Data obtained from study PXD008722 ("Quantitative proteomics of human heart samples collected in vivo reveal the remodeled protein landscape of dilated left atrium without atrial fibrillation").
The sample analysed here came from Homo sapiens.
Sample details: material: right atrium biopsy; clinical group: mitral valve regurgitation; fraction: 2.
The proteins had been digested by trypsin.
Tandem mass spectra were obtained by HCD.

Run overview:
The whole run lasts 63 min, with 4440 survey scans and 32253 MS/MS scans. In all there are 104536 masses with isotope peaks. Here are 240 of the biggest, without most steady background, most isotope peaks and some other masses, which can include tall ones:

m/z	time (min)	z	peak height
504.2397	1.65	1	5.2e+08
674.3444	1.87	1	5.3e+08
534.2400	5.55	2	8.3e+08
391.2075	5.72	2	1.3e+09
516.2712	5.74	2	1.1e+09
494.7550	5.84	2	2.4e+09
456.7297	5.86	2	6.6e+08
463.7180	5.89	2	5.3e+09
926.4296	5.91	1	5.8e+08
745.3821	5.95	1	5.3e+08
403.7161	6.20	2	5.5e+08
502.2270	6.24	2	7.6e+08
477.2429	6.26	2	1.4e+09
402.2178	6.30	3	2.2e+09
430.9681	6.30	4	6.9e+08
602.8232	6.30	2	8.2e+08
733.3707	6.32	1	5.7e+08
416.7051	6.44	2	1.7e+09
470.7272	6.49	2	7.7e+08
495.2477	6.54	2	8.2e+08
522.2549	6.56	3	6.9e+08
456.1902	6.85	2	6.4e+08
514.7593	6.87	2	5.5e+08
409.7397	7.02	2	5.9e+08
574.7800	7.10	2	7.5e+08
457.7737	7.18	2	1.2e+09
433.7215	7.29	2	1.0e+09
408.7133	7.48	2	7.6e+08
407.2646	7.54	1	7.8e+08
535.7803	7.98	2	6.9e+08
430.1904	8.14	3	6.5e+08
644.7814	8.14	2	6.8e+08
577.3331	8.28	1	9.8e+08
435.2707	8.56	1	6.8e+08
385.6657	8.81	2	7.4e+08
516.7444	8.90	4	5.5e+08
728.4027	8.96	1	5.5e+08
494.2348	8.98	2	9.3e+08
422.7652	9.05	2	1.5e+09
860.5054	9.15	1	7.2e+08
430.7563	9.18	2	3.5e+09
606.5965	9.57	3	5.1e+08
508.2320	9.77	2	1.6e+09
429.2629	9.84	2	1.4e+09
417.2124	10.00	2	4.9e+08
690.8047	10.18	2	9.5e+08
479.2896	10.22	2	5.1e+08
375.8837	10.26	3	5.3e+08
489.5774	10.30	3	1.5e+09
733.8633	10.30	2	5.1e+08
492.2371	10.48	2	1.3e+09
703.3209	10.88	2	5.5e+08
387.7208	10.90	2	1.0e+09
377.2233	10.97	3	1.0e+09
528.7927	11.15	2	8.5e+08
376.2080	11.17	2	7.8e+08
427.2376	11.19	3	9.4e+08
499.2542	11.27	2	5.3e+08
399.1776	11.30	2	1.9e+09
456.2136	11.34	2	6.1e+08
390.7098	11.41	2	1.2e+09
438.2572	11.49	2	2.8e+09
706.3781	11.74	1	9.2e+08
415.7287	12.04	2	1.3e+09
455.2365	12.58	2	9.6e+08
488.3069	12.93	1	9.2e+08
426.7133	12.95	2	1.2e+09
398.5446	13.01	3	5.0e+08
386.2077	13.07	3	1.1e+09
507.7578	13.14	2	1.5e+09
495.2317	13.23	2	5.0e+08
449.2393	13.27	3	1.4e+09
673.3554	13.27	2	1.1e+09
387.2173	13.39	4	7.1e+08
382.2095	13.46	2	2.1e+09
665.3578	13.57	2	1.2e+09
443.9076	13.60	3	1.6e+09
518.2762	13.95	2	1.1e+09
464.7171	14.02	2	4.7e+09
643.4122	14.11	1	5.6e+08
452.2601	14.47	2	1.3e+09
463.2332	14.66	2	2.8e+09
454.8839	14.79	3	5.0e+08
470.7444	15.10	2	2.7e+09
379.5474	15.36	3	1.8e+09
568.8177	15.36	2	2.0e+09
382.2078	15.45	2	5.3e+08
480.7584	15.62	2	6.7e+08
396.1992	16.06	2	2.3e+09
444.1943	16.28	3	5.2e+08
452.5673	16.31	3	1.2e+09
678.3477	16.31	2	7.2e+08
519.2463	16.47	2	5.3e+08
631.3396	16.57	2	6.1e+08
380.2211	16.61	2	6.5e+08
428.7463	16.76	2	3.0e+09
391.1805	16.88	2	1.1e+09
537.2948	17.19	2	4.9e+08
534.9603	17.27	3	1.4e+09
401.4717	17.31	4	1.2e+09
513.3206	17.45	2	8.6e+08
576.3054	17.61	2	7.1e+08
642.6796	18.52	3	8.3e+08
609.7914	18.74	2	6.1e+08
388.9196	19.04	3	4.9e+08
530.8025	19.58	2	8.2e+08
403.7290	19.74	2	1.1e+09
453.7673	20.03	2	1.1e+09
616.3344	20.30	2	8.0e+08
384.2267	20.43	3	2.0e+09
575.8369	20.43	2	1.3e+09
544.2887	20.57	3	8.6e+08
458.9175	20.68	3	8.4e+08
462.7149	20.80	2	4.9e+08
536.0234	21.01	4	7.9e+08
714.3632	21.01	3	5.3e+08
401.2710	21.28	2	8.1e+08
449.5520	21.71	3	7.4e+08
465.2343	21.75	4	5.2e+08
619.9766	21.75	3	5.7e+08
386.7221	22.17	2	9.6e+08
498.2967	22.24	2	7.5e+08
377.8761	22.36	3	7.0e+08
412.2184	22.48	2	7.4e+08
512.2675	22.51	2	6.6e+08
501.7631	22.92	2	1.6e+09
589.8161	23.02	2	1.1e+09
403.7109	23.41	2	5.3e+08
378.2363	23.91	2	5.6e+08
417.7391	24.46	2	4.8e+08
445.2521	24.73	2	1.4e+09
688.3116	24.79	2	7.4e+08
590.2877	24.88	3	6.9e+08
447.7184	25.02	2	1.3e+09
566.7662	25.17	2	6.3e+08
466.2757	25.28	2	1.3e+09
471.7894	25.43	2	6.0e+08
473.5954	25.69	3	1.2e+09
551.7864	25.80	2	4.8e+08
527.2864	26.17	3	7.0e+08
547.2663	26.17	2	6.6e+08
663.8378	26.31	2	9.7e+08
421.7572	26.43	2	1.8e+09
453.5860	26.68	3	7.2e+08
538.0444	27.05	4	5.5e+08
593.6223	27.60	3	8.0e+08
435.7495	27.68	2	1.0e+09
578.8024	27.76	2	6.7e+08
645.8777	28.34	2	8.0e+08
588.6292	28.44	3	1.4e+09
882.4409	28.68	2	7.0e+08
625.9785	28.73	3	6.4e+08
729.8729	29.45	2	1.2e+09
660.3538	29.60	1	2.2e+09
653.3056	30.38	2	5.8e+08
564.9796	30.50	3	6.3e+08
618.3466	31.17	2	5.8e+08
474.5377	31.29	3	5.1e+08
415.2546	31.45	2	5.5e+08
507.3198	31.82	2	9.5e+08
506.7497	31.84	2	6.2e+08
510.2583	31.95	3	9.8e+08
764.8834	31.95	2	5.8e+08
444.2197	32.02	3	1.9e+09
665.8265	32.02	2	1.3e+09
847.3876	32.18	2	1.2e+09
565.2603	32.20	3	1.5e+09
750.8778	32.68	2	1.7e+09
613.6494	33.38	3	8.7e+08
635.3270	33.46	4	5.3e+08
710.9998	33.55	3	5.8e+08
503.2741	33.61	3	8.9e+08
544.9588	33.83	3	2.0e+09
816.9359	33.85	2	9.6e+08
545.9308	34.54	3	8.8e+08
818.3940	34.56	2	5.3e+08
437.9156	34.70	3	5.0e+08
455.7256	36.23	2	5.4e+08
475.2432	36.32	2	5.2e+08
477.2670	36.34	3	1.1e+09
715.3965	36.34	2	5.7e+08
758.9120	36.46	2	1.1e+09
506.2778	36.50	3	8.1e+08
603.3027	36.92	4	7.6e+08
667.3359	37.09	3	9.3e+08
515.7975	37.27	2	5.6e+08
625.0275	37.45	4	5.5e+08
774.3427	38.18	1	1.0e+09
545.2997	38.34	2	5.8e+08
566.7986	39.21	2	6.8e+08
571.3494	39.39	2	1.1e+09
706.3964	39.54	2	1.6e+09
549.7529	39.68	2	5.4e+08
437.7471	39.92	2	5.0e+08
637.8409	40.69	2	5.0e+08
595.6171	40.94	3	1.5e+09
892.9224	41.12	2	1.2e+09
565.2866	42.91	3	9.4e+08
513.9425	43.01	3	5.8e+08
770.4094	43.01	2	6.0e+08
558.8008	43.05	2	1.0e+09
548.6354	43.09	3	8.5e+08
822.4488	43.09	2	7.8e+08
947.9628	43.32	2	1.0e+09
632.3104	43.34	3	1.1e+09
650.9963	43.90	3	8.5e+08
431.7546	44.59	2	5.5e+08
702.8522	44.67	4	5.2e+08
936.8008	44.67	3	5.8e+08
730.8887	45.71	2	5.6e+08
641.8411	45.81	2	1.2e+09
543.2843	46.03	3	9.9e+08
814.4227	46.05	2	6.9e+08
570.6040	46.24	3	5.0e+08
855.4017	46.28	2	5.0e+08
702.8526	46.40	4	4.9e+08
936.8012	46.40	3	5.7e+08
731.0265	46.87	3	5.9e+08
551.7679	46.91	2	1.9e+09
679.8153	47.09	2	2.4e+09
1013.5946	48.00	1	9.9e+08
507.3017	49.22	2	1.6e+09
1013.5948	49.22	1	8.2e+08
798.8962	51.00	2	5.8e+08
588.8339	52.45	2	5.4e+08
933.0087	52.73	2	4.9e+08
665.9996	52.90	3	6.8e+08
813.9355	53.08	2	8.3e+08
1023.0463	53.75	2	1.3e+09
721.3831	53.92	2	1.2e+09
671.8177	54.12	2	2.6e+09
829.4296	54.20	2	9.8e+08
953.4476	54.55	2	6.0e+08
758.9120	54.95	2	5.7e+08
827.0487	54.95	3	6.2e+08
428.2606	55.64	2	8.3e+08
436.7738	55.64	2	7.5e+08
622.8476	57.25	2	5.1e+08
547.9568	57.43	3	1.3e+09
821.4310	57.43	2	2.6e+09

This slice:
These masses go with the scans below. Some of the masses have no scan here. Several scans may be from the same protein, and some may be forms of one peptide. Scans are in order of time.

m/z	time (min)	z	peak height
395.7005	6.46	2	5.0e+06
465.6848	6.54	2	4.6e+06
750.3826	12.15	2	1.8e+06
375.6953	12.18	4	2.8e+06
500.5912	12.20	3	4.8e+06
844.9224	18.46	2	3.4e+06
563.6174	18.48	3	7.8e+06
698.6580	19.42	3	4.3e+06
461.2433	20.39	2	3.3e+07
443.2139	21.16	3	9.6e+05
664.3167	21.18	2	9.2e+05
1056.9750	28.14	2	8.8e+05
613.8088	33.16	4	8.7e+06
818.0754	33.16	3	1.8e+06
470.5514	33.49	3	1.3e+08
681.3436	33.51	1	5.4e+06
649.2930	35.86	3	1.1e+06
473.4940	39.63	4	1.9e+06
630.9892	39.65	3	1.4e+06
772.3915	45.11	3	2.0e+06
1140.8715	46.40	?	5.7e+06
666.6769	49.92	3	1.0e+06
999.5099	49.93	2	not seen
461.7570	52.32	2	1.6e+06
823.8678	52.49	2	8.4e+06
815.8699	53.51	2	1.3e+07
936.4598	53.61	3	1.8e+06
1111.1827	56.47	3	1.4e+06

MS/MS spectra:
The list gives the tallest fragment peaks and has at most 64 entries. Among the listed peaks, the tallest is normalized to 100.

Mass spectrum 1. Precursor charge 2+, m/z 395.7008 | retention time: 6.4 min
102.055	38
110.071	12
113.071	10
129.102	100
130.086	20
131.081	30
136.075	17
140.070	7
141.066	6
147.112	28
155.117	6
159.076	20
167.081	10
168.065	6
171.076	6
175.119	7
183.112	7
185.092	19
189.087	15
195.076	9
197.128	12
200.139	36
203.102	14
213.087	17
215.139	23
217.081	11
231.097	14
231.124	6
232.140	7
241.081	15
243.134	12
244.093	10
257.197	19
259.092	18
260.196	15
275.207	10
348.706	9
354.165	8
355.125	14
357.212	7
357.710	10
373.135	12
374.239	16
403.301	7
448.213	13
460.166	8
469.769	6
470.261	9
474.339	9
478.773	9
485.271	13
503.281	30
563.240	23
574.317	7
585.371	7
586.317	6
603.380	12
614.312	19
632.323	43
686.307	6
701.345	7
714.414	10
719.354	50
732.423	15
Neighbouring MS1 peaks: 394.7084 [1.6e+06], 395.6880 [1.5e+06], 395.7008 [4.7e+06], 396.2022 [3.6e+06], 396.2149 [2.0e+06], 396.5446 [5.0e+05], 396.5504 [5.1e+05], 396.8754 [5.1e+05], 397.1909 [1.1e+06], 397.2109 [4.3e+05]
Best match: ASEENLK, probability 0.99
Marked peaks:
y1-H2O: 129.102
y6: 719.354
y5: 632.323
imm(E): 102.055
y4: 503.281
a2: 131.081
y1: 147.112
y1-NH3: 130.086
b2: 159.076
y5-H2O: 614.312
y3: 374.239
y2: 260.196
int. EEN-H2O: 355.125
y4-H2O: 485.271
int. EEN: 373.135
int. SEEN: 460.166
y6-H2O: 701.345
y3-NH3: 357.212
b2-H2O: 141.066

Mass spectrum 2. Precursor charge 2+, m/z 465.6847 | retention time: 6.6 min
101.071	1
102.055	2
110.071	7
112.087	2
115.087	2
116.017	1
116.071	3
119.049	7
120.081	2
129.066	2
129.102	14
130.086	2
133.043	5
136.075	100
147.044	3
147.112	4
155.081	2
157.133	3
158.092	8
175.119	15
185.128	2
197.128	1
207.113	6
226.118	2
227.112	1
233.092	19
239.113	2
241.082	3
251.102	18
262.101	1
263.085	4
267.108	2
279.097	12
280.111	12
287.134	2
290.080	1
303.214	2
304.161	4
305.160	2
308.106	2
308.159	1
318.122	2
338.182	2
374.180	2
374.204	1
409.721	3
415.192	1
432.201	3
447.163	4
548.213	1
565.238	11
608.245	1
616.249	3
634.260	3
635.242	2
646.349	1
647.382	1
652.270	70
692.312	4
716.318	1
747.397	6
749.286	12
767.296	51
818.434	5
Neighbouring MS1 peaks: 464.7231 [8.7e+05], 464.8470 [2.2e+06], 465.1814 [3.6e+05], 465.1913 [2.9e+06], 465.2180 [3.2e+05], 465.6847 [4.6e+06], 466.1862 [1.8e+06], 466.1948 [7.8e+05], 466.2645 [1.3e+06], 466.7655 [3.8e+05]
Best match: YDSTC[Carbamidomethyl]ER, probability 0.99
Marked peaks:
imm(Y): 136.075
y5: 652.270
y6: 767.296
a2: 251.102
y1: 175.119
y6-H2O: 749.286
b2: 279.097
y4: 565.238
y1-NH3: 158.092
imm(C(cam)): 133.043
y3-NH3: 447.163
y2: 304.161
y5-H2O: 634.260
y5-NH3^2+: 318.122
y5-NH3: 635.242
imm(R-NH3): 112.087
imm(E): 102.055
y2-NH3: 287.134
y4-NH3: 548.213
int. C[Carbamidomethyl]E: 290.080

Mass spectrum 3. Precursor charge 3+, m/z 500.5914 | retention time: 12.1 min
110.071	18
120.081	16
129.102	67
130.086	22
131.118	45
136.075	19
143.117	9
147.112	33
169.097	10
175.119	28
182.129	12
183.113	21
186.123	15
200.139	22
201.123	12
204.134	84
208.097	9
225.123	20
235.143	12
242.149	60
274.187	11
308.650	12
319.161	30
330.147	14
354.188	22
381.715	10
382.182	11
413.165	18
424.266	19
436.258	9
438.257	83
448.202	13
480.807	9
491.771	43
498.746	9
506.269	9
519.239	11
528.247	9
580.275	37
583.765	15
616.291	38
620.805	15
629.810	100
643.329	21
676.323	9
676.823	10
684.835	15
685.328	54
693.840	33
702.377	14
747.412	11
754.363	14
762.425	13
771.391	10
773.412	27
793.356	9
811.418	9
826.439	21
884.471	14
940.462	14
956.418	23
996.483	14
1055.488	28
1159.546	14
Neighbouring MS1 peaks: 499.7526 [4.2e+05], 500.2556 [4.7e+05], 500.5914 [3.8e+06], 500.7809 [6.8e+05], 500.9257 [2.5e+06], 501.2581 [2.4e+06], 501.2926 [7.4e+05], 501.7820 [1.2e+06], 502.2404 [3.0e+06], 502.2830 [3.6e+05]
Best match: IQVYSRHPAEN[Deamidated]GK, probability 0.99
Marked peaks:
y11^2+: 629.810
y2: 204.134
y1-H2O: 129.102
b2: 242.149
y12-NH3^2+: 685.328
y6: 616.291
y10^2+: 580.275
y1: 147.112
y12^2+: 693.840
y3: 319.161
y1-NH3: 130.086
b2-NH3: 225.123
imm(Y): 136.075
imm(H): 110.071
int. PAEN[Deamidated]: 413.165
y2-H2O: 186.123
y11-H2O^2+: 620.805
y12-H2O^2+: 684.835
y9: 996.483
b7: 884.471
y10: 1159.546
y4: 448.202
y6^2+: 308.650
y5: 519.239
b6: 747.412
int. PA: 169.097
int. VYSR: 506.269
y9^2+: 498.746

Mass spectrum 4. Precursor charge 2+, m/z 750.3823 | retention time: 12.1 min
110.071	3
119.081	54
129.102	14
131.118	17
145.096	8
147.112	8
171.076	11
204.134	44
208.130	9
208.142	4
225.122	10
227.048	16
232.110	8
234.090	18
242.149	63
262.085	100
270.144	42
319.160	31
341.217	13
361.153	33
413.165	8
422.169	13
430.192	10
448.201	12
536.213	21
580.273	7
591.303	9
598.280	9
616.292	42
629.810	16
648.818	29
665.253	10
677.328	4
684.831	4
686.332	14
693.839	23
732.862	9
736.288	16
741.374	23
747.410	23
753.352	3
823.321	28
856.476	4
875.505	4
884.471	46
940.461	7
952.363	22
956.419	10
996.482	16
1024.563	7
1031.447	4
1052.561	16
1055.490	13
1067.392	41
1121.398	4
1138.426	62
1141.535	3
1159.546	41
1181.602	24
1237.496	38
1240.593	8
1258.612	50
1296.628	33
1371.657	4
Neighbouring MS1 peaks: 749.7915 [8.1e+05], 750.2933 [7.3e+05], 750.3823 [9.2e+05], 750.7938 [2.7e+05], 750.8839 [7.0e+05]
Same neutral mass as scan 3, at another charge and at about the same time. The peaks in common include that scan's y3, y4, y6, y9, y10, y10^2+, y11^2+ and y12^2+.
Best match: IQVYSRHPAEN[Deamidated]GK, probability 0.99
Marked peaks:
b2: 242.149
y11: 1258.612
b7: 884.471
y2: 204.134
y6: 616.292
y10: 1159.546
b11: 1296.628
y3: 319.160
b11^2+: 648.818
b10: 1181.602
y12^2+: 693.839
parent-H2O^2+: 741.374
b6: 747.410
y9: 996.482
b9: 1052.561
y11^2+: 629.810
y1-H2O: 129.102
b3: 341.217
y4: 448.201
b2-NH3: 225.122
y4-H2O: 430.192
y6-H2O: 598.280
y11-H2O: 1240.593
int. PAEN[Deamidated]: 413.165
y1: 147.112
a9: 1024.563
y10^2+: 580.273
a7: 856.476
b12^2+: 677.328
y12-H2O^2+: 684.831
y7: 753.352
imm(H): 110.071
y10-H2O: 1141.535

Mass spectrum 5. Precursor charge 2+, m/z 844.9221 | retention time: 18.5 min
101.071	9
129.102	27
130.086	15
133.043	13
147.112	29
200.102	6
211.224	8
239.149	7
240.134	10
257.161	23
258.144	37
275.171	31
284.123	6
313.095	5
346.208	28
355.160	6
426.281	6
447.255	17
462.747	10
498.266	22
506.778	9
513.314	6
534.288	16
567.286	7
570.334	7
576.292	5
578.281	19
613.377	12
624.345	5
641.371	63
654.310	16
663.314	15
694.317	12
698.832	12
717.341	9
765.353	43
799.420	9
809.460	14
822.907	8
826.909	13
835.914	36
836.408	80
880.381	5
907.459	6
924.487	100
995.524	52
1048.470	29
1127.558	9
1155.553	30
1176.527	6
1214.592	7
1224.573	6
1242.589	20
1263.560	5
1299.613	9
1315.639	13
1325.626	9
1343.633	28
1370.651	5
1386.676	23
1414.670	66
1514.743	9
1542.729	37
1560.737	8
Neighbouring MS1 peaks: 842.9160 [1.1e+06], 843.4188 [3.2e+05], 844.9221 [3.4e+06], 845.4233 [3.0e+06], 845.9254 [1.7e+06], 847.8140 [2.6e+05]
Best match: RVGLSGAPADAC[Carbamidomethyl]STAQK, probability 0.99
Marked peaks:
b10: 924.487
parent-NH3^2+: 836.408
b15: 1414.670
b7: 641.371
b11: 995.524
y7: 765.353
y2-NH3: 258.144
b16: 1542.729
parent-H2O^2+: 835.914
y2: 275.171
b12: 1155.553
y10: 1048.470
y1: 147.112
b14: 1343.633
y3: 346.208
y1-H2O: 129.102
y2-H2O: 257.161
a15: 1386.676
b11^2+: 498.266
b13: 1242.589
b12^2+: 578.281
y4: 447.255
y5: 534.288
y1-NH3: 130.086
b14-H2O^2+: 663.314
b9: 809.460
a14: 1315.639
imm(C(cam)): 133.043
b15-H2O^2+: 698.832
y6: 694.317
a7: 613.377
b10^2+: 462.747
int. APA: 240.134
imm(Q): 101.071
y15^2+: 717.341
a16: 1514.743
b14-H2O: 1325.626
a12: 1127.558
b2-NH3: 239.149
a13: 1214.592
b6: 570.334
b10-NH3: 907.459
int. AQ: 200.102
int. APAD: 355.160
y12: 1176.527
b13-H2O: 1224.573
b4: 426.281
b5: 513.314
int. PAD: 284.123
y8: 880.381
y13: 1263.560
b7-NH3: 624.345

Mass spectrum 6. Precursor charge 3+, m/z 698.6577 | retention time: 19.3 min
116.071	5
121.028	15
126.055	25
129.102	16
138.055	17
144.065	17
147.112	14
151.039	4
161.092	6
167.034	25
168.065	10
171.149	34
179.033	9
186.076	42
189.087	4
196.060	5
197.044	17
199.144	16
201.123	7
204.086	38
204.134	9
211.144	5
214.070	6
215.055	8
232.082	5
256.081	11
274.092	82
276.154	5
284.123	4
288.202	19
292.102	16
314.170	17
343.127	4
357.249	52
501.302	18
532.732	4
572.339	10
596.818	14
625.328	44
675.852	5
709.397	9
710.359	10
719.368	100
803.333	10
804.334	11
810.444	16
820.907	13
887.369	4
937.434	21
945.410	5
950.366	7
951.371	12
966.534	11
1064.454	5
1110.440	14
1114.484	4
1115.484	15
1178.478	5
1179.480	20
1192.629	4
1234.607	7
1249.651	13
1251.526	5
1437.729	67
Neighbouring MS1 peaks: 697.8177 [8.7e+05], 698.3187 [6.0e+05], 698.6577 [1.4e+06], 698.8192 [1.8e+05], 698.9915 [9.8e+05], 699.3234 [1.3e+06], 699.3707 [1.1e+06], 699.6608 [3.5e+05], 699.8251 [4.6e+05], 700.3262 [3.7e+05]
Best match: STGPEGVTHAPSLGK, carrying O-linked sugar of composition HexNAc1Hex1NeuAc1 (+656.228 Da) at an undetermined site, probability 0.90
Marked peaks:
Y0^2+: 719.368
oxonium NeuAc-H2O: 274.092
Y0: 1437.729
y13^2+: 625.328
oxonium HexNAc-H2O: 186.076
oxonium HexNAc: 204.086
b10: 937.434
y5: 501.302
oxonium HexNAc fragment: 138.055
oxonium HexNAc fragment: 144.065
oxonium NeuAc: 292.102
y1-H2O: 129.102
y8: 810.444
y1: 147.112
y12^2+: 596.818
y13: 1249.651
Y1^2+: 820.907
y10: 966.534
oxonium HexNAc-2H2O: 168.065
y6: 572.339
y7: 709.397
y2: 204.134
int. VT: 201.123
b13: 1234.607
a2: 161.092
y14^2+: 675.852
y12: 1192.629
b2: 189.087
int. GPE: 284.123

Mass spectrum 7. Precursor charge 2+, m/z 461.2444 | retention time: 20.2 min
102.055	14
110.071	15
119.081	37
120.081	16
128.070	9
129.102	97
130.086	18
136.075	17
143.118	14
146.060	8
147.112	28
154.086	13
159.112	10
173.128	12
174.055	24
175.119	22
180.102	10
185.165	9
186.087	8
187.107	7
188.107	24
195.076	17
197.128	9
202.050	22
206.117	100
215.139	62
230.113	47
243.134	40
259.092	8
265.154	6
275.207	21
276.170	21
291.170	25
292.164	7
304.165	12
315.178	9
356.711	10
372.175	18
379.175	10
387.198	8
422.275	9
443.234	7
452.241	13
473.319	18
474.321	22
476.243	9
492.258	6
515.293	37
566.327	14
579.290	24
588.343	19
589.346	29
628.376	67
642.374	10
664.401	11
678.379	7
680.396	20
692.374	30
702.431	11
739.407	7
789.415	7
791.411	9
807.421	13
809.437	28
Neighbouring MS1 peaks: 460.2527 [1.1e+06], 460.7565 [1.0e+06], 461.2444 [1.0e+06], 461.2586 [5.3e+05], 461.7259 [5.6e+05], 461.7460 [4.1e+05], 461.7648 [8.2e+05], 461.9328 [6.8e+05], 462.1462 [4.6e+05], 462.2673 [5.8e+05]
Best match: TQLSIGM[Oxidation]R, probability 0.90
Marked peaks:
y6-CH4SO: 628.376
b2: 230.113
y5-CH4SO: 515.293
y6: 692.374
y5: 579.290
y1: 175.119
parent-H2O^2+: 452.241
y3: 379.175
y3-CH4SO: 315.178
y4: 492.258

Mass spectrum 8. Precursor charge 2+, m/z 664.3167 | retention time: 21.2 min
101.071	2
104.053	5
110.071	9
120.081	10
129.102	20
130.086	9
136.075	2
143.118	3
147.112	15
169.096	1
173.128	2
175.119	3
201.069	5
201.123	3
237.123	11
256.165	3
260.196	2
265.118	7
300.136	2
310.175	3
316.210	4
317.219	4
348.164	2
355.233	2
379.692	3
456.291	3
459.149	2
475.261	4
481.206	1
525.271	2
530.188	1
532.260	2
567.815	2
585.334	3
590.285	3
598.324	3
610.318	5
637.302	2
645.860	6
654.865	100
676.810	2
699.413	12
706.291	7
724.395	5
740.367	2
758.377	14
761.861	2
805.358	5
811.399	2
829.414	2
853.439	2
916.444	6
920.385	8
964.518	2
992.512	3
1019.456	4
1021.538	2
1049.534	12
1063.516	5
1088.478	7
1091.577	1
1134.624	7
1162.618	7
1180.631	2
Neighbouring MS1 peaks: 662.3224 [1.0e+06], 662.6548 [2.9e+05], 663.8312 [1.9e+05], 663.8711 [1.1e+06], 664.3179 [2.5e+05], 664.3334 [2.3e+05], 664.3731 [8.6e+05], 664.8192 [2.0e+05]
Best match: TYFSAPAN[Deamidated]GRDK, probability 0.98
Marked peaks:
y1-H2O: 129.102
y1: 147.112
y7: 758.377
a2: 237.123
imm(F): 120.081
y1-NH3: 130.086
b2: 265.118
y9: 916.444
y10: 1063.516
y4: 475.261
y7^2+: 379.692
y5: 590.285
imm(Y): 136.075
y8: 829.414
y8-H2O: 811.399
y10^2+: 532.260
y7-H2O: 740.367
b4-H2O: 481.206

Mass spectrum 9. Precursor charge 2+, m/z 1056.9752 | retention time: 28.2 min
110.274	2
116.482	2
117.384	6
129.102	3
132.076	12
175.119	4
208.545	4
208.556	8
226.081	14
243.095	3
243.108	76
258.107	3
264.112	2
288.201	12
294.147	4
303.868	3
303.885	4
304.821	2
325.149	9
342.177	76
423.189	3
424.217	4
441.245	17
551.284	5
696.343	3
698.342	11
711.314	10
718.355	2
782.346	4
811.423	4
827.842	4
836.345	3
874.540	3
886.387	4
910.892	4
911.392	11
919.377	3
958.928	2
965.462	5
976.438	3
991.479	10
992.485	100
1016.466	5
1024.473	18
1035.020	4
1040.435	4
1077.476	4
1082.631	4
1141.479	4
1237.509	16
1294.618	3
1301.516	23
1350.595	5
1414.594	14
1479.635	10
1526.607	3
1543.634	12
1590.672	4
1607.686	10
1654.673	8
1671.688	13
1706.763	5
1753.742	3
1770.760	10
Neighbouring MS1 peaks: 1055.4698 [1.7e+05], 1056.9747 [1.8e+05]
Best match: NQVVQEIC[Carbamidomethyl]TEEAC[Carbamidomethyl]KEM[Oxidation]K with an M+1 precursor, probability 0.99
Marked peaks:
b2: 243.108
b3: 342.177
y10: 1301.516
parent-CH4SO^2+: 1024.473
b4: 441.245
y10-CH4SO: 1237.509
b2-NH3: 226.081
y11: 1414.594
y13: 1671.688
y12: 1543.634
b6: 698.342
y7: 911.392
y14: 1770.760
y12-CH4SO: 1479.635
y13-CH4SO: 1607.686
y5: 711.314
b3-NH3: 325.149
y13-NH3: 1654.673
y11-CH4SO: 1350.595
y14-CH4SO: 1706.763
y4: 551.284
b7: 811.423
y13-NH3^2+: 827.842
y2: 294.147
y8: 1040.435
y9-CH4SO: 1077.476
y9: 1141.479
y6: 782.346
b4-NH3: 424.217
y3: 423.189
int. QE: 258.107
y1-H2O: 129.102
y12-NH3: 1526.607
y8-CH4SO: 976.438
y14-NH3: 1753.742
y13^2+: 836.345
y6-CH4SO: 718.355

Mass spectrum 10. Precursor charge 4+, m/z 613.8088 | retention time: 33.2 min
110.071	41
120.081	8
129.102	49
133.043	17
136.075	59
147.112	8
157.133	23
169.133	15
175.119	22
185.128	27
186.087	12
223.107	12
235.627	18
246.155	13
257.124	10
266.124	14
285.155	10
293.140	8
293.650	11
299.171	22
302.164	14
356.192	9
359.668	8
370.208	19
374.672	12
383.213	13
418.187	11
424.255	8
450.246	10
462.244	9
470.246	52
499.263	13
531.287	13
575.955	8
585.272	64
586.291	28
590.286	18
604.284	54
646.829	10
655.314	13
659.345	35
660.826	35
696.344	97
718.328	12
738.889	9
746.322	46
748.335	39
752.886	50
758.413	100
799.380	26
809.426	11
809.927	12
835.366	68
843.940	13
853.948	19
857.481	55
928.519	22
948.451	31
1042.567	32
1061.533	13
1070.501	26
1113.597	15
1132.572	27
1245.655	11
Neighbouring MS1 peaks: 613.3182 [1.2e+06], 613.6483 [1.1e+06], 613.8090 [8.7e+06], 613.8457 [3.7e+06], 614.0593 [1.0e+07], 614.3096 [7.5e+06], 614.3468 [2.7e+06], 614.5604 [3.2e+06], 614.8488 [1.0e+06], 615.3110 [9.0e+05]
Best match: VRENSC[Carbamidomethyl]PVGAHIAILSYN[Deamidated]SHAR, probability 0.99
Marked peaks:
b13^2+: 696.344
y7: 835.366
y5: 585.272
imm(Y): 136.075
b11^2+: 604.284
y4: 470.246
b14^2+: 752.886
b6: 746.322
imm(H): 110.071
y6: 748.335
b12^2+: 660.826
y8: 948.451
b5: 586.291
y10: 1132.572
int. IA: 185.128
b10: 1070.501
int. IA-CO: 157.133
y1: 175.119
y16^2+: 853.948
y4^2+: 235.627
imm(C(cam)): 133.043
int. GAH: 266.124
y2: 246.155
y3: 383.213
b16-H2O^2+: 843.940
y9: 1061.533
b4: 499.263
b15^2+ 13C: 809.927
y6^2+: 374.672
a6: 718.328
b5^2+: 293.650
y7^2+: 418.187
y11: 1245.655
b15^2+: 809.426
int. PVGAH: 462.244
y5^2+: 293.140
b2-NH3^2+: 120.081

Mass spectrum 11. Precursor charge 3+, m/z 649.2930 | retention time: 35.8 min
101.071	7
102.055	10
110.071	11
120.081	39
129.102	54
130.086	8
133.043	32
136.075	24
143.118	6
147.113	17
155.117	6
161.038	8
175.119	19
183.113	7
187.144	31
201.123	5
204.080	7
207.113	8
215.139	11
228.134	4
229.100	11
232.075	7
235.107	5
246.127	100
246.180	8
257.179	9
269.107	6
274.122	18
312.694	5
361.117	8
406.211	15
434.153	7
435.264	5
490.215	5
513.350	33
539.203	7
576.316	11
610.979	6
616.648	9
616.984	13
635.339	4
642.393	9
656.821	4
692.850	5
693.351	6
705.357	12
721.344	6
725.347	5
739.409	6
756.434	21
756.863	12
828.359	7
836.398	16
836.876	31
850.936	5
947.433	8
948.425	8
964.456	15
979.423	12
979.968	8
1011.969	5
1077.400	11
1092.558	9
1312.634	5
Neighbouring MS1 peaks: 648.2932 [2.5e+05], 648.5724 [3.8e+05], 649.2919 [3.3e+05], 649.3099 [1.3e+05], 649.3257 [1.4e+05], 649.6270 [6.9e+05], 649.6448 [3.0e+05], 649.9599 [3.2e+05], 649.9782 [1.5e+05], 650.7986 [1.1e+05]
Best match: C[Carbamidomethyl]IC[Carbamidomethyl]AEGYKQMEGIC[Carbamidomethyl]VK, probability 0.99
Marked peaks:
a2: 246.127
y1-H2O: 129.102
a1: 133.043
y14^2+: 836.876
imm(Y): 136.075
b2: 274.122
y1: 147.113
y7: 836.398
y3: 406.211
y8: 964.456
y13^2+: 756.863
y6: 705.357
y5: 576.316
imm(E): 102.055
y9: 1092.558
y1-NH3: 130.086
y8-NH3: 947.433
int. C[Carbamidomethyl]AE: 361.117
y2: 246.180
int. C[Carbamidomethyl]A-CO: 204.080
y14-NH3^2+: 828.359
int. C[Carbamidomethyl]A: 232.075
imm(Q): 101.071
b3: 434.153
y12^2+: 721.344
y11: 1312.634
y11^2+: 656.821

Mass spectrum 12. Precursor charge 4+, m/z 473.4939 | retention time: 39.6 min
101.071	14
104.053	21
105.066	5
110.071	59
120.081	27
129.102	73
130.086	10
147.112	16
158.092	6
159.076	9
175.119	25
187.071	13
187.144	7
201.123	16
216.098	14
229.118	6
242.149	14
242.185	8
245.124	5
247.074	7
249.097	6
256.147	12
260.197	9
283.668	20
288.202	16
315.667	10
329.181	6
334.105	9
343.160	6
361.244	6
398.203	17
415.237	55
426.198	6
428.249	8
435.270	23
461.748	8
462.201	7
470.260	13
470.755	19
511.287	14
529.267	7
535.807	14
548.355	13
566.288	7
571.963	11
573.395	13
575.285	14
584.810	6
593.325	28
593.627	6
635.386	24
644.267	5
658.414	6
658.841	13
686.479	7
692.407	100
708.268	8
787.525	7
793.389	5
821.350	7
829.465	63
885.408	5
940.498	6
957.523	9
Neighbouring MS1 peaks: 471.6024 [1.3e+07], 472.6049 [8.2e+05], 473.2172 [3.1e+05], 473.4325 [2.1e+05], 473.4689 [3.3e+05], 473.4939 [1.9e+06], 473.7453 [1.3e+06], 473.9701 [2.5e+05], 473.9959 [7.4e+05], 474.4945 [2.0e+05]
Best match: LKGEM[Oxidation]MDLQHGSLFLR, probability 0.98
Marked peaks:
y6: 692.407
y7: 829.465
imm(H): 110.071
y7^2+: 415.237
y10^2+: 593.325
imm(F): 120.081
y1: 175.119
y5: 635.386
y3: 435.270
imm(M): 104.053
y8-NH3^2+: 470.755
y2: 288.202
int. SL: 201.123
int. LQ: 242.149
y9^2+: 535.807
imm(Q): 101.071
b5: 575.285
b5-CH4SO: 511.287
y11^2+: 658.841
y8-H2O^2+: 470.260
int. GE: 187.071
y4: 548.355
int. GE-CO: 159.076
y8: 957.523
int. GEM[Oxidation]: 334.105
b4: 428.249
b2: 242.185
int. KGEM[Oxidation]: 462.201
int. MD: 247.074
b7: 821.350
y1-NH3: 158.092
int. DL: 229.118
y10-NH3^2+: 584.810
y8-NH3: 940.498

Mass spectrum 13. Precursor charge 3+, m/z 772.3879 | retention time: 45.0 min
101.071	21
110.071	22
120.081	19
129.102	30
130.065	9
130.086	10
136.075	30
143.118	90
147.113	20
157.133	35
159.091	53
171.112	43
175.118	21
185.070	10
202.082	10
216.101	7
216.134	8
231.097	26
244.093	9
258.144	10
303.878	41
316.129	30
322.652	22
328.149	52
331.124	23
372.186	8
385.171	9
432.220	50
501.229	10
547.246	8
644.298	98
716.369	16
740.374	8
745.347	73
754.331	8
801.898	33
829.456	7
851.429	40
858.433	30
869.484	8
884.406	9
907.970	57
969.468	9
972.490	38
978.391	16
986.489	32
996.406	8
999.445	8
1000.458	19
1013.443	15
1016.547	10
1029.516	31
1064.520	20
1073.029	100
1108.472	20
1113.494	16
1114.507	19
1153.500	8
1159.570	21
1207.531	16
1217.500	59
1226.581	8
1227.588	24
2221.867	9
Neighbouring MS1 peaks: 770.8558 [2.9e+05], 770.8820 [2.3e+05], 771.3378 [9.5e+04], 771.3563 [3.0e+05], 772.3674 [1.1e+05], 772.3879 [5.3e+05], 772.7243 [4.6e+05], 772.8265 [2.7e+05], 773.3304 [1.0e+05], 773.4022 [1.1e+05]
Best match: AVSNEIVRFPTDQLTPDQER, probability 0.90
Marked peaks:
y18^2+: 1073.029
y5: 644.298
a2: 143.118
y6: 745.347
y15^2+: 907.970
y3: 432.220
b2: 171.112
y14^2+: 851.429
y16^2+: 972.490
y13^2+: 801.898
y8: 986.489
y17^2+: 1029.516
y7: 858.433
int. SNE: 331.124
y5^2+: 322.652
y1: 175.118
imm(Q): 101.071
y18-NH3^2+: 1064.520
imm(F): 120.081
b5: 501.229
int. SN: 202.082
b3: 258.144
b9: 1016.547
int. NE: 244.093
y8-NH3: 969.468
b4: 372.186
y4: 547.246
b8: 869.484

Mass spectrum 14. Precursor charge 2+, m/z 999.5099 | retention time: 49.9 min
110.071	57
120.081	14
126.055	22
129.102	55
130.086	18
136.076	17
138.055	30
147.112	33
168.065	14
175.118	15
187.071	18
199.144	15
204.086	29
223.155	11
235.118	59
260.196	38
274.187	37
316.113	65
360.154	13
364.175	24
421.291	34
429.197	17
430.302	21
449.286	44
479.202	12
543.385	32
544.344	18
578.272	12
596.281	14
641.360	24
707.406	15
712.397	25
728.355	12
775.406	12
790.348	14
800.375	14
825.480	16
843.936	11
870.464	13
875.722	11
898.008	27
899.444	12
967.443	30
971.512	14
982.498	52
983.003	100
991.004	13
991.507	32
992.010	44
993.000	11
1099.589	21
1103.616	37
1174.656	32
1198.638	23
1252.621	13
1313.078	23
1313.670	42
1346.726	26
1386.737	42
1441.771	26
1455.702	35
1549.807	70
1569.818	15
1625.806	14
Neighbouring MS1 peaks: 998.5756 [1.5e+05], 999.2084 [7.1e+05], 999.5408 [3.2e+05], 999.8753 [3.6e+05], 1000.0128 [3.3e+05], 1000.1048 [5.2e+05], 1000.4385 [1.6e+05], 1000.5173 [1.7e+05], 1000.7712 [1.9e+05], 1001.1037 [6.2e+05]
Best match: DAEIQKDVQTYYGQVLK, probability 0.99
Marked peaks:
b3: 316.113
y1-H2O: 129.102
y11: 1313.670
y2: 260.196
y1: 147.112
y12: 1441.771
y10: 1198.638
b2: 187.071
y5: 544.344
y1-NH3: 130.086
b4: 429.197
imm(Y): 136.076
y6: 707.406
y13: 1569.818
b7: 800.375
y8: 971.512
y7: 870.464
parent-NH3^2+: 991.004
b8: 899.444

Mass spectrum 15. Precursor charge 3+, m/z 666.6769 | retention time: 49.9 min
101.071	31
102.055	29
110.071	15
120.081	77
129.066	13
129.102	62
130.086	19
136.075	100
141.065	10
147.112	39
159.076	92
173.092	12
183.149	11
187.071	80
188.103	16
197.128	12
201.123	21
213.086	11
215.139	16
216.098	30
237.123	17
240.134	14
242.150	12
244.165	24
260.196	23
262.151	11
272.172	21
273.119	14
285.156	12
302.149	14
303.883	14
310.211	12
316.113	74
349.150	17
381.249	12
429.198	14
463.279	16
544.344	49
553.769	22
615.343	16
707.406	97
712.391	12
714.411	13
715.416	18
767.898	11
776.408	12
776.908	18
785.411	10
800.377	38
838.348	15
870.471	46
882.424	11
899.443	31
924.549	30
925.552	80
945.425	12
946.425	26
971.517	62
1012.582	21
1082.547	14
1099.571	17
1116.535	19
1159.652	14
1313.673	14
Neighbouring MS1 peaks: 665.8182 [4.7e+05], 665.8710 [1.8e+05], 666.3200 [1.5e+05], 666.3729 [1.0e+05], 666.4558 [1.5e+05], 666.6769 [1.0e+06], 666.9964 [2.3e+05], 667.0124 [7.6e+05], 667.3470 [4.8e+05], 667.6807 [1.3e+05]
The same neutral mass as scan 14, in a different charge state and at about the same time. The peaks in common include that scan's b8, y1, y2, y5, y6, y7, y8 and y11.
Best match: DAEIQKDVQTYYGQVLK, probability 0.99
Marked peaks:
imm(Y): 136.075
y6: 707.406
a2: 159.076
b2: 187.071
b3: 316.113
y1-H2O: 129.102
y8: 971.517
y5: 544.344
y7: 870.471
y1: 147.112
b7: 800.377
b8: 899.443
imm(Q): 101.071
imm(E): 102.055
y4^2+: 244.165
y2: 260.196
y1-NH3: 130.086
y13-NH3^2+: 776.908
int. YGQ: 349.150
y9: 1099.571
y9-NH3: 1082.547
y11: 1313.673
b4: 429.198
int. IQ: 242.150
y13-H2O^2+: 776.408
int. GQV: 285.156
b8-NH3: 882.424
y13^2+: 785.411

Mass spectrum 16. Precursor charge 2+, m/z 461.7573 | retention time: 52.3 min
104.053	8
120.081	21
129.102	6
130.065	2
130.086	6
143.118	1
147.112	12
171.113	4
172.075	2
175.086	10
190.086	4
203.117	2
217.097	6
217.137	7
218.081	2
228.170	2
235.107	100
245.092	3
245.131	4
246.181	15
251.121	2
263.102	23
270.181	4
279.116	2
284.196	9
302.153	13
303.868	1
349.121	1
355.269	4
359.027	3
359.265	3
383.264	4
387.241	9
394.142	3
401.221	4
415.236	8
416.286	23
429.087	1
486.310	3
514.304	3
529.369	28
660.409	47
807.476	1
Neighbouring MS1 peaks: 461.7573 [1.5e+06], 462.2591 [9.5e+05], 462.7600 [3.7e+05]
Best match: DFMIGLVK, probability 0.99
Marked peaks:
a2: 235.107
y6: 660.409
y5: 529.369
b2: 263.102
y4: 416.286
imm(F): 120.081
y2: 246.181
int. MIG: 302.153
y1: 147.112
int. IGL: 284.196
int. MIGL: 415.236
imm(M): 104.053
int. MI-CO: 217.137
y1-H2O: 129.102
y1-NH3: 130.086
int. MI: 245.131
int. GLV: 270.181
int. IGLV: 383.264
int. IG: 171.113
b2-H2O: 245.092
y3: 359.265
b3: 394.142
int. FM-CO: 251.121
y2-H2O: 228.170
int. FM: 279.116
int. IG-CO: 143.118
y7: 807.476

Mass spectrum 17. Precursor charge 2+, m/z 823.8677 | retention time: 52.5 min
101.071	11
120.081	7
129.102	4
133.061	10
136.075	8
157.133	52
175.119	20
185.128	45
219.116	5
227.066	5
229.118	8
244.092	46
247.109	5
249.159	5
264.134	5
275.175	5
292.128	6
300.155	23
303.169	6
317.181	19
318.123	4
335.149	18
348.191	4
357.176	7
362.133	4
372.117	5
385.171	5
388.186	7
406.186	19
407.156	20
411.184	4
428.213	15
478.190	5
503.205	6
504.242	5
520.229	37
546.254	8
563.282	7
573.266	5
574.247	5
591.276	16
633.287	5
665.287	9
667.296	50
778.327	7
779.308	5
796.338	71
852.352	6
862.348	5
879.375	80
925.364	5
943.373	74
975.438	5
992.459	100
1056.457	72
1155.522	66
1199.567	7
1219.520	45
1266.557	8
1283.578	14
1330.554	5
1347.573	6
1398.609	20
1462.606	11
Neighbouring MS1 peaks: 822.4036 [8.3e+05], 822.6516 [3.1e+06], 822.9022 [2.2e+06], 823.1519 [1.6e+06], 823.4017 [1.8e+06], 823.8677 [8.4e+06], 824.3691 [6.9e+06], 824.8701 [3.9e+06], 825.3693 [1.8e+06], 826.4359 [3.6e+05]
Best match: ALDQYLM[Oxidation]EFNAC[Carbamidomethyl]R, probability 0.99
Marked peaks:
y8-CH4SO: 992.459
y7-CH4SO: 879.375
y7: 943.373
y8: 1056.457
y6: 796.338
y9-CH4SO: 1155.522
a2: 157.133
y5: 667.296
int. DQ: 244.092
b2: 185.128
y9: 1219.520
y4: 520.229
b3: 300.155
y11-CH4SO: 1398.609
y1: 175.119
int. DQY: 407.156
y3: 406.186
y2: 335.149
b5: 591.276
b4: 428.213
y10-CH4SO: 1283.578
imm(Q): 101.071
y11: 1462.606
y10-H2O^2+: 665.287
imm(Y): 136.075
int. LD: 229.118
a5: 563.282
imm(F): 120.081
y6-H2O: 778.327
int. LDQ: 357.176
y4-NH3: 503.205
y10: 1347.573
int. QY: 292.128
b5-NH3: 574.247
y10-NH3: 1330.554
int. QY-CO: 264.134
y7-H2O: 925.364
b5-H2O: 573.266
y6-NH3: 779.308
b4-NH3: 411.184
y2-NH3: 318.123

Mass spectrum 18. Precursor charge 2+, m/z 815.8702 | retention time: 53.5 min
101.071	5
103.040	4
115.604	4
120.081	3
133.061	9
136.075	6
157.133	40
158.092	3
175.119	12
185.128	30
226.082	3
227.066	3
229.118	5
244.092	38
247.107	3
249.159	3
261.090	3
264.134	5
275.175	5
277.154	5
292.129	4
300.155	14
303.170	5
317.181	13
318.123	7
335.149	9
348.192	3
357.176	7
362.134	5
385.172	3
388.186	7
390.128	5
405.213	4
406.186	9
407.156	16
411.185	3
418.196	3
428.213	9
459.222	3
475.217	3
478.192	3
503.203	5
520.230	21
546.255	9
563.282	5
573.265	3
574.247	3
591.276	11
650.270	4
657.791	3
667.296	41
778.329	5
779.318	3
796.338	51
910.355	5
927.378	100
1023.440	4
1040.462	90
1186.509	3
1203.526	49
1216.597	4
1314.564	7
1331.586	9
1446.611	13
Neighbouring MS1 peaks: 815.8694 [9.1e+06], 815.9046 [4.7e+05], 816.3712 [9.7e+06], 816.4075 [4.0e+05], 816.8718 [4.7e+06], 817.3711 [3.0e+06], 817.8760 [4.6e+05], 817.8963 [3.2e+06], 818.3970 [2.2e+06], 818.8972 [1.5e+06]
Against scan 17, the neutral mass is about 16.00 Da lighter. The peaks in common include scan 17's b4, b5, y1, y2, y3, y4, y5 and y6. Shifted by that mass: that scan's y7 to 927.378, y8 to 1040.462, y9 to 1203.526, y10 to 1331.586, y11 to 1446.611.
Best match: ALDQYLMEFNAC[Carbamidomethyl]R, probability 0.99
Marked peaks:
y7: 927.378
y8: 1040.462
y6: 796.338
y9: 1203.526
y5: 667.296
a2: 157.133
int. DQ: 244.092
b2: 185.128
y4: 520.230
int. DQY: 407.156
b3: 300.155
y11: 1446.611
y1: 175.119
b5: 591.276
y10: 1331.586
b4: 428.213
y2: 335.149
y3: 406.186
int. LDQ: 357.176
y10-NH3: 1314.564
y2-NH3: 318.123
imm(Y): 136.075
int. YL: 277.154
int. LD: 229.118
y7-NH3: 910.355
y4-NH3: 503.203
y6-H2O: 778.329
int. QY-CO: 264.134
imm(Q): 101.071
a5: 563.282
int. QY: 292.129
int. QYL: 405.213
y8-NH3: 1023.440
y5-NH3: 650.270
y6-NH3: 779.318
b5-H2O: 573.265
b5-NH3: 574.247
int. YL-CO: 249.159
b4-NH3: 411.185
int. ME: 261.090
y9-NH3: 1186.509
imm(F): 120.081
y1-NH3: 158.092

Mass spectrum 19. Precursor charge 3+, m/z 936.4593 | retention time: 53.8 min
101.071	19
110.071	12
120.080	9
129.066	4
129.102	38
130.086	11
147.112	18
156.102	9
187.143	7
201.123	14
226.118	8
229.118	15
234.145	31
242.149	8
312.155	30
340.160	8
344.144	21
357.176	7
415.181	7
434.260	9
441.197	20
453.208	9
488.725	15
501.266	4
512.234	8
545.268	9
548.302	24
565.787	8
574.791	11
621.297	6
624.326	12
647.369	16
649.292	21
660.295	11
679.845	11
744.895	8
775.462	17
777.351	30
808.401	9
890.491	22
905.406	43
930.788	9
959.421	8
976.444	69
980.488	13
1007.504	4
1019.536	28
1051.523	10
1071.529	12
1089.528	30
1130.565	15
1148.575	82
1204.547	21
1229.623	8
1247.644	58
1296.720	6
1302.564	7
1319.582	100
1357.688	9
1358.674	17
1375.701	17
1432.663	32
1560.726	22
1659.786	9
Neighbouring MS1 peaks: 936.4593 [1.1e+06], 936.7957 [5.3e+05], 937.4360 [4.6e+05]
Best match: KDVC[Carbamidomethyl]TELDAHKIQVQDLM[Oxidation]QQLEK and a sodium ion in place of a proton (+21.982 Da), position not fixed by the fragments, probability 0.40
Marked peaks:
b11: 1319.582
y9: 1148.575
y10: 1247.644
y1-H2O: 129.102
b12: 1432.663
b13: 1560.726
imm(Q): 101.071
y1: 147.112
y11: 1375.701
y11-NH3: 1358.674
y9-H2O: 1130.565
int. LD: 229.118
int. LD-CO: 201.123
y10^2+: 624.326
imm(H): 110.071
y9^2+: 574.791
y11-NH3^2+: 679.845
b11^2+: 660.295
y1-NH3: 130.086
b14: 1659.786
parent-NH3^3+: 930.788
y11-H2O: 1357.688
int. IQ: 242.149
b2-H2O: 226.118
y10-H2O: 1229.623
y9-H2O^2+: 565.787
y12^2+: 744.895
b11-NH3: 1302.564
int. QDL: 357.176

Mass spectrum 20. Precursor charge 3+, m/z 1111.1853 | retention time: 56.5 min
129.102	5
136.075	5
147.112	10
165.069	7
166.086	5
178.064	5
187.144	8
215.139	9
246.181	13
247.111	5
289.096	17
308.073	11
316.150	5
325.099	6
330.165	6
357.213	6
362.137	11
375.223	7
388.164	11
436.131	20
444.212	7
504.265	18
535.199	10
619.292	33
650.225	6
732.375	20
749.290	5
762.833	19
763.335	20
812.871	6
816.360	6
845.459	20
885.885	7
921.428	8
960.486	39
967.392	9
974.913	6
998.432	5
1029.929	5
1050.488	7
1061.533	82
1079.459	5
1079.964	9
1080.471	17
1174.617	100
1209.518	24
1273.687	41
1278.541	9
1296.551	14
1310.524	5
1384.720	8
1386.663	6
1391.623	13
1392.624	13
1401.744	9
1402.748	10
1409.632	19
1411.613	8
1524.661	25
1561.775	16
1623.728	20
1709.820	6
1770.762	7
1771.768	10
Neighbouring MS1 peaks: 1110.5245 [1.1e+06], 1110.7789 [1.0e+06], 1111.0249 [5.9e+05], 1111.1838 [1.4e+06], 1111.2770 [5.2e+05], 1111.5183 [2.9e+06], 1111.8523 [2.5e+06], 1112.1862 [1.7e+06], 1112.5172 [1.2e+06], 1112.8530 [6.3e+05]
Best match: ITNDC[Carbamidomethyl]PEHLESIDVM[Oxidation]C[Carbamidomethyl]QVLTDLIDEEVK, probability 0.99
Marked peaks:
y10: 1174.617
y9: 1061.533
y11: 1273.687
y8: 960.486
y5: 619.292
b13: 1524.661
b10: 1209.518
y7: 845.459
b14: 1623.728
int. M[Oxidation]C[Carbamidomethyl]Q: 436.131
y6: 732.375
b13^2+ 13C: 763.335
b12: 1409.632
b13^2+: 762.833
y4: 504.265
int. C[Carbamidomethyl]Q: 289.096
b9: 1080.471
y13: 1561.775
b11: 1296.551
b12-H2O 13C: 1392.624
y2: 246.181
b12-H2O: 1391.623
int. C[Carbamidomethyl]QV: 388.164
int. M[Oxidation]C[Carbamidomethyl]: 308.073
int. DVM[Oxidation]: 362.137
int. VM[Oxidation]C[Carbamidomethyl]Q: 535.199
y1: 147.112
b15 13C: 1771.768
y12 13C: 1402.748
b11-H2O: 1278.541
y12: 1401.744
b2: 215.139
b8: 967.392
b18^2+ 13C: 1079.964
y12-NH3: 1384.720
a2: 187.144
b4: 444.212
b15: 1770.762
b15^2+: 885.885
y3: 375.223
int. LES: 330.165
y3-H2O: 357.213
y1-H2O: 129.102
b17^2+: 1029.929
int. VM[Oxidation]: 247.111
int. SID: 316.150
b18^2+: 1079.459

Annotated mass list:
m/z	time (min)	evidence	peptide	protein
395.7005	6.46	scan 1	ASEENLK	COL6A6 (or a close relative)
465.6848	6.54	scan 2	YDSTC[Carbamidomethyl]ER	C8A
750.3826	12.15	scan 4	IQVYSRHPAEN[Deamidated]GK	B2M
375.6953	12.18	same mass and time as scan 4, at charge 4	IQVYSRHPAEN[Deamidated]GK	B2M
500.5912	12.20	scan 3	IQVYSRHPAEN[Deamidated]GK	B2M
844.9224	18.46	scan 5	RVGLSGAPADAC[Carbamidomethyl]STAQK	CMAS
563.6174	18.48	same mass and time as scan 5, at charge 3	RVGLSGAPADAC[Carbamidomethyl]STAQK	CMAS
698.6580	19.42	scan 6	STGPEGVTHAPSLGK and O-linked sugar of composition HexNAc1Hex1NeuAc1 (+656.228 Da), position not fixed by the fragments	FBLN2
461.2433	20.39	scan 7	TQLSIGM[Oxidation]R	COL6A6
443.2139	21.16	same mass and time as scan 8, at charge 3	TYFSAPAN[Deamidated]GRDK	COL6A6
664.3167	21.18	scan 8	TYFSAPAN[Deamidated]GRDK	COL6A6
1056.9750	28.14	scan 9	NQVVQEIC[Carbamidomethyl]TEEAC[Carbamidomethyl]KEM[Oxidation]K with an M+1 precursor	COL6A6
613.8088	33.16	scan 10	VRENSC[Carbamidomethyl]PVGAHIAILSYN[Deamidated]SHAR	COL6A6
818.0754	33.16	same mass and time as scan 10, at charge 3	VRENSC[Carbamidomethyl]PVGAHIAILSYN[Deamidated]SHAR	COL6A6
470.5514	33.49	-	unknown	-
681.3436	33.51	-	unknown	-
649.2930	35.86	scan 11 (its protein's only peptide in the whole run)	C[Carbamidomethyl]IC[Carbamidomethyl]AEGYKQMEGIC[Carbamidomethyl]VK	CRELD1 (rests on one peptide)
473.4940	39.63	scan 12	LKGEM[Oxidation]MDLQHGSLFLR	LDHA
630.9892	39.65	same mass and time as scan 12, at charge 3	LKGEM[Oxidation]MDLQHGSLFLR	LDHA
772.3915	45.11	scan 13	AVSNEIVRFPTDQLTPDQER	MPO
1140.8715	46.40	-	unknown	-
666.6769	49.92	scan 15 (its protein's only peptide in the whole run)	DAEIQKDVQTYYGQVLK	AS3MT (rests on one peptide)
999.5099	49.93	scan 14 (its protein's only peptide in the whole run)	DAEIQKDVQTYYGQVLK	AS3MT (rests on one peptide)
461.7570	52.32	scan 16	DFMIGLVK	COL6A6
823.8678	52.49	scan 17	ALDQYLM[Oxidation]EFNAC[Carbamidomethyl]R	C8A
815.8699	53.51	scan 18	ALDQYLMEFNAC[Carbamidomethyl]R	C8A
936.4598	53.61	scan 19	KDVC[Carbamidomethyl]TELDAHKIQVQDLM[Oxidation]QQLEK and a sodium ion in place of a proton (+21.982 Da), position not fixed by the fragments (only a guess)	GOLGA4, if the peptide is right
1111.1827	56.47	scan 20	ITNDC[Carbamidomethyl]PEHLESIDVM[Oxidation]C[Carbamidomethyl]QVLTDLIDEEVK	LYPLAL1

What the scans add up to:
- Scans 1, 7, 8, 9, 10 and 16: 6 peptides of Collagen alpha-6(VI) chain (COL6A6, A6NMZ7). These scans cover residues 117-128, 169-175, 604-620, 830-837, 1358-1365 and 1789-1810 of its 2263 residues. 1 of the peptides could also come from a close relative.
- Scans 2, 17 and 18: 2 peptides of Complement component C8 alpha chain (C8A, P07357). These scans cover residues 190-196 and 486-498 of its 584 residues.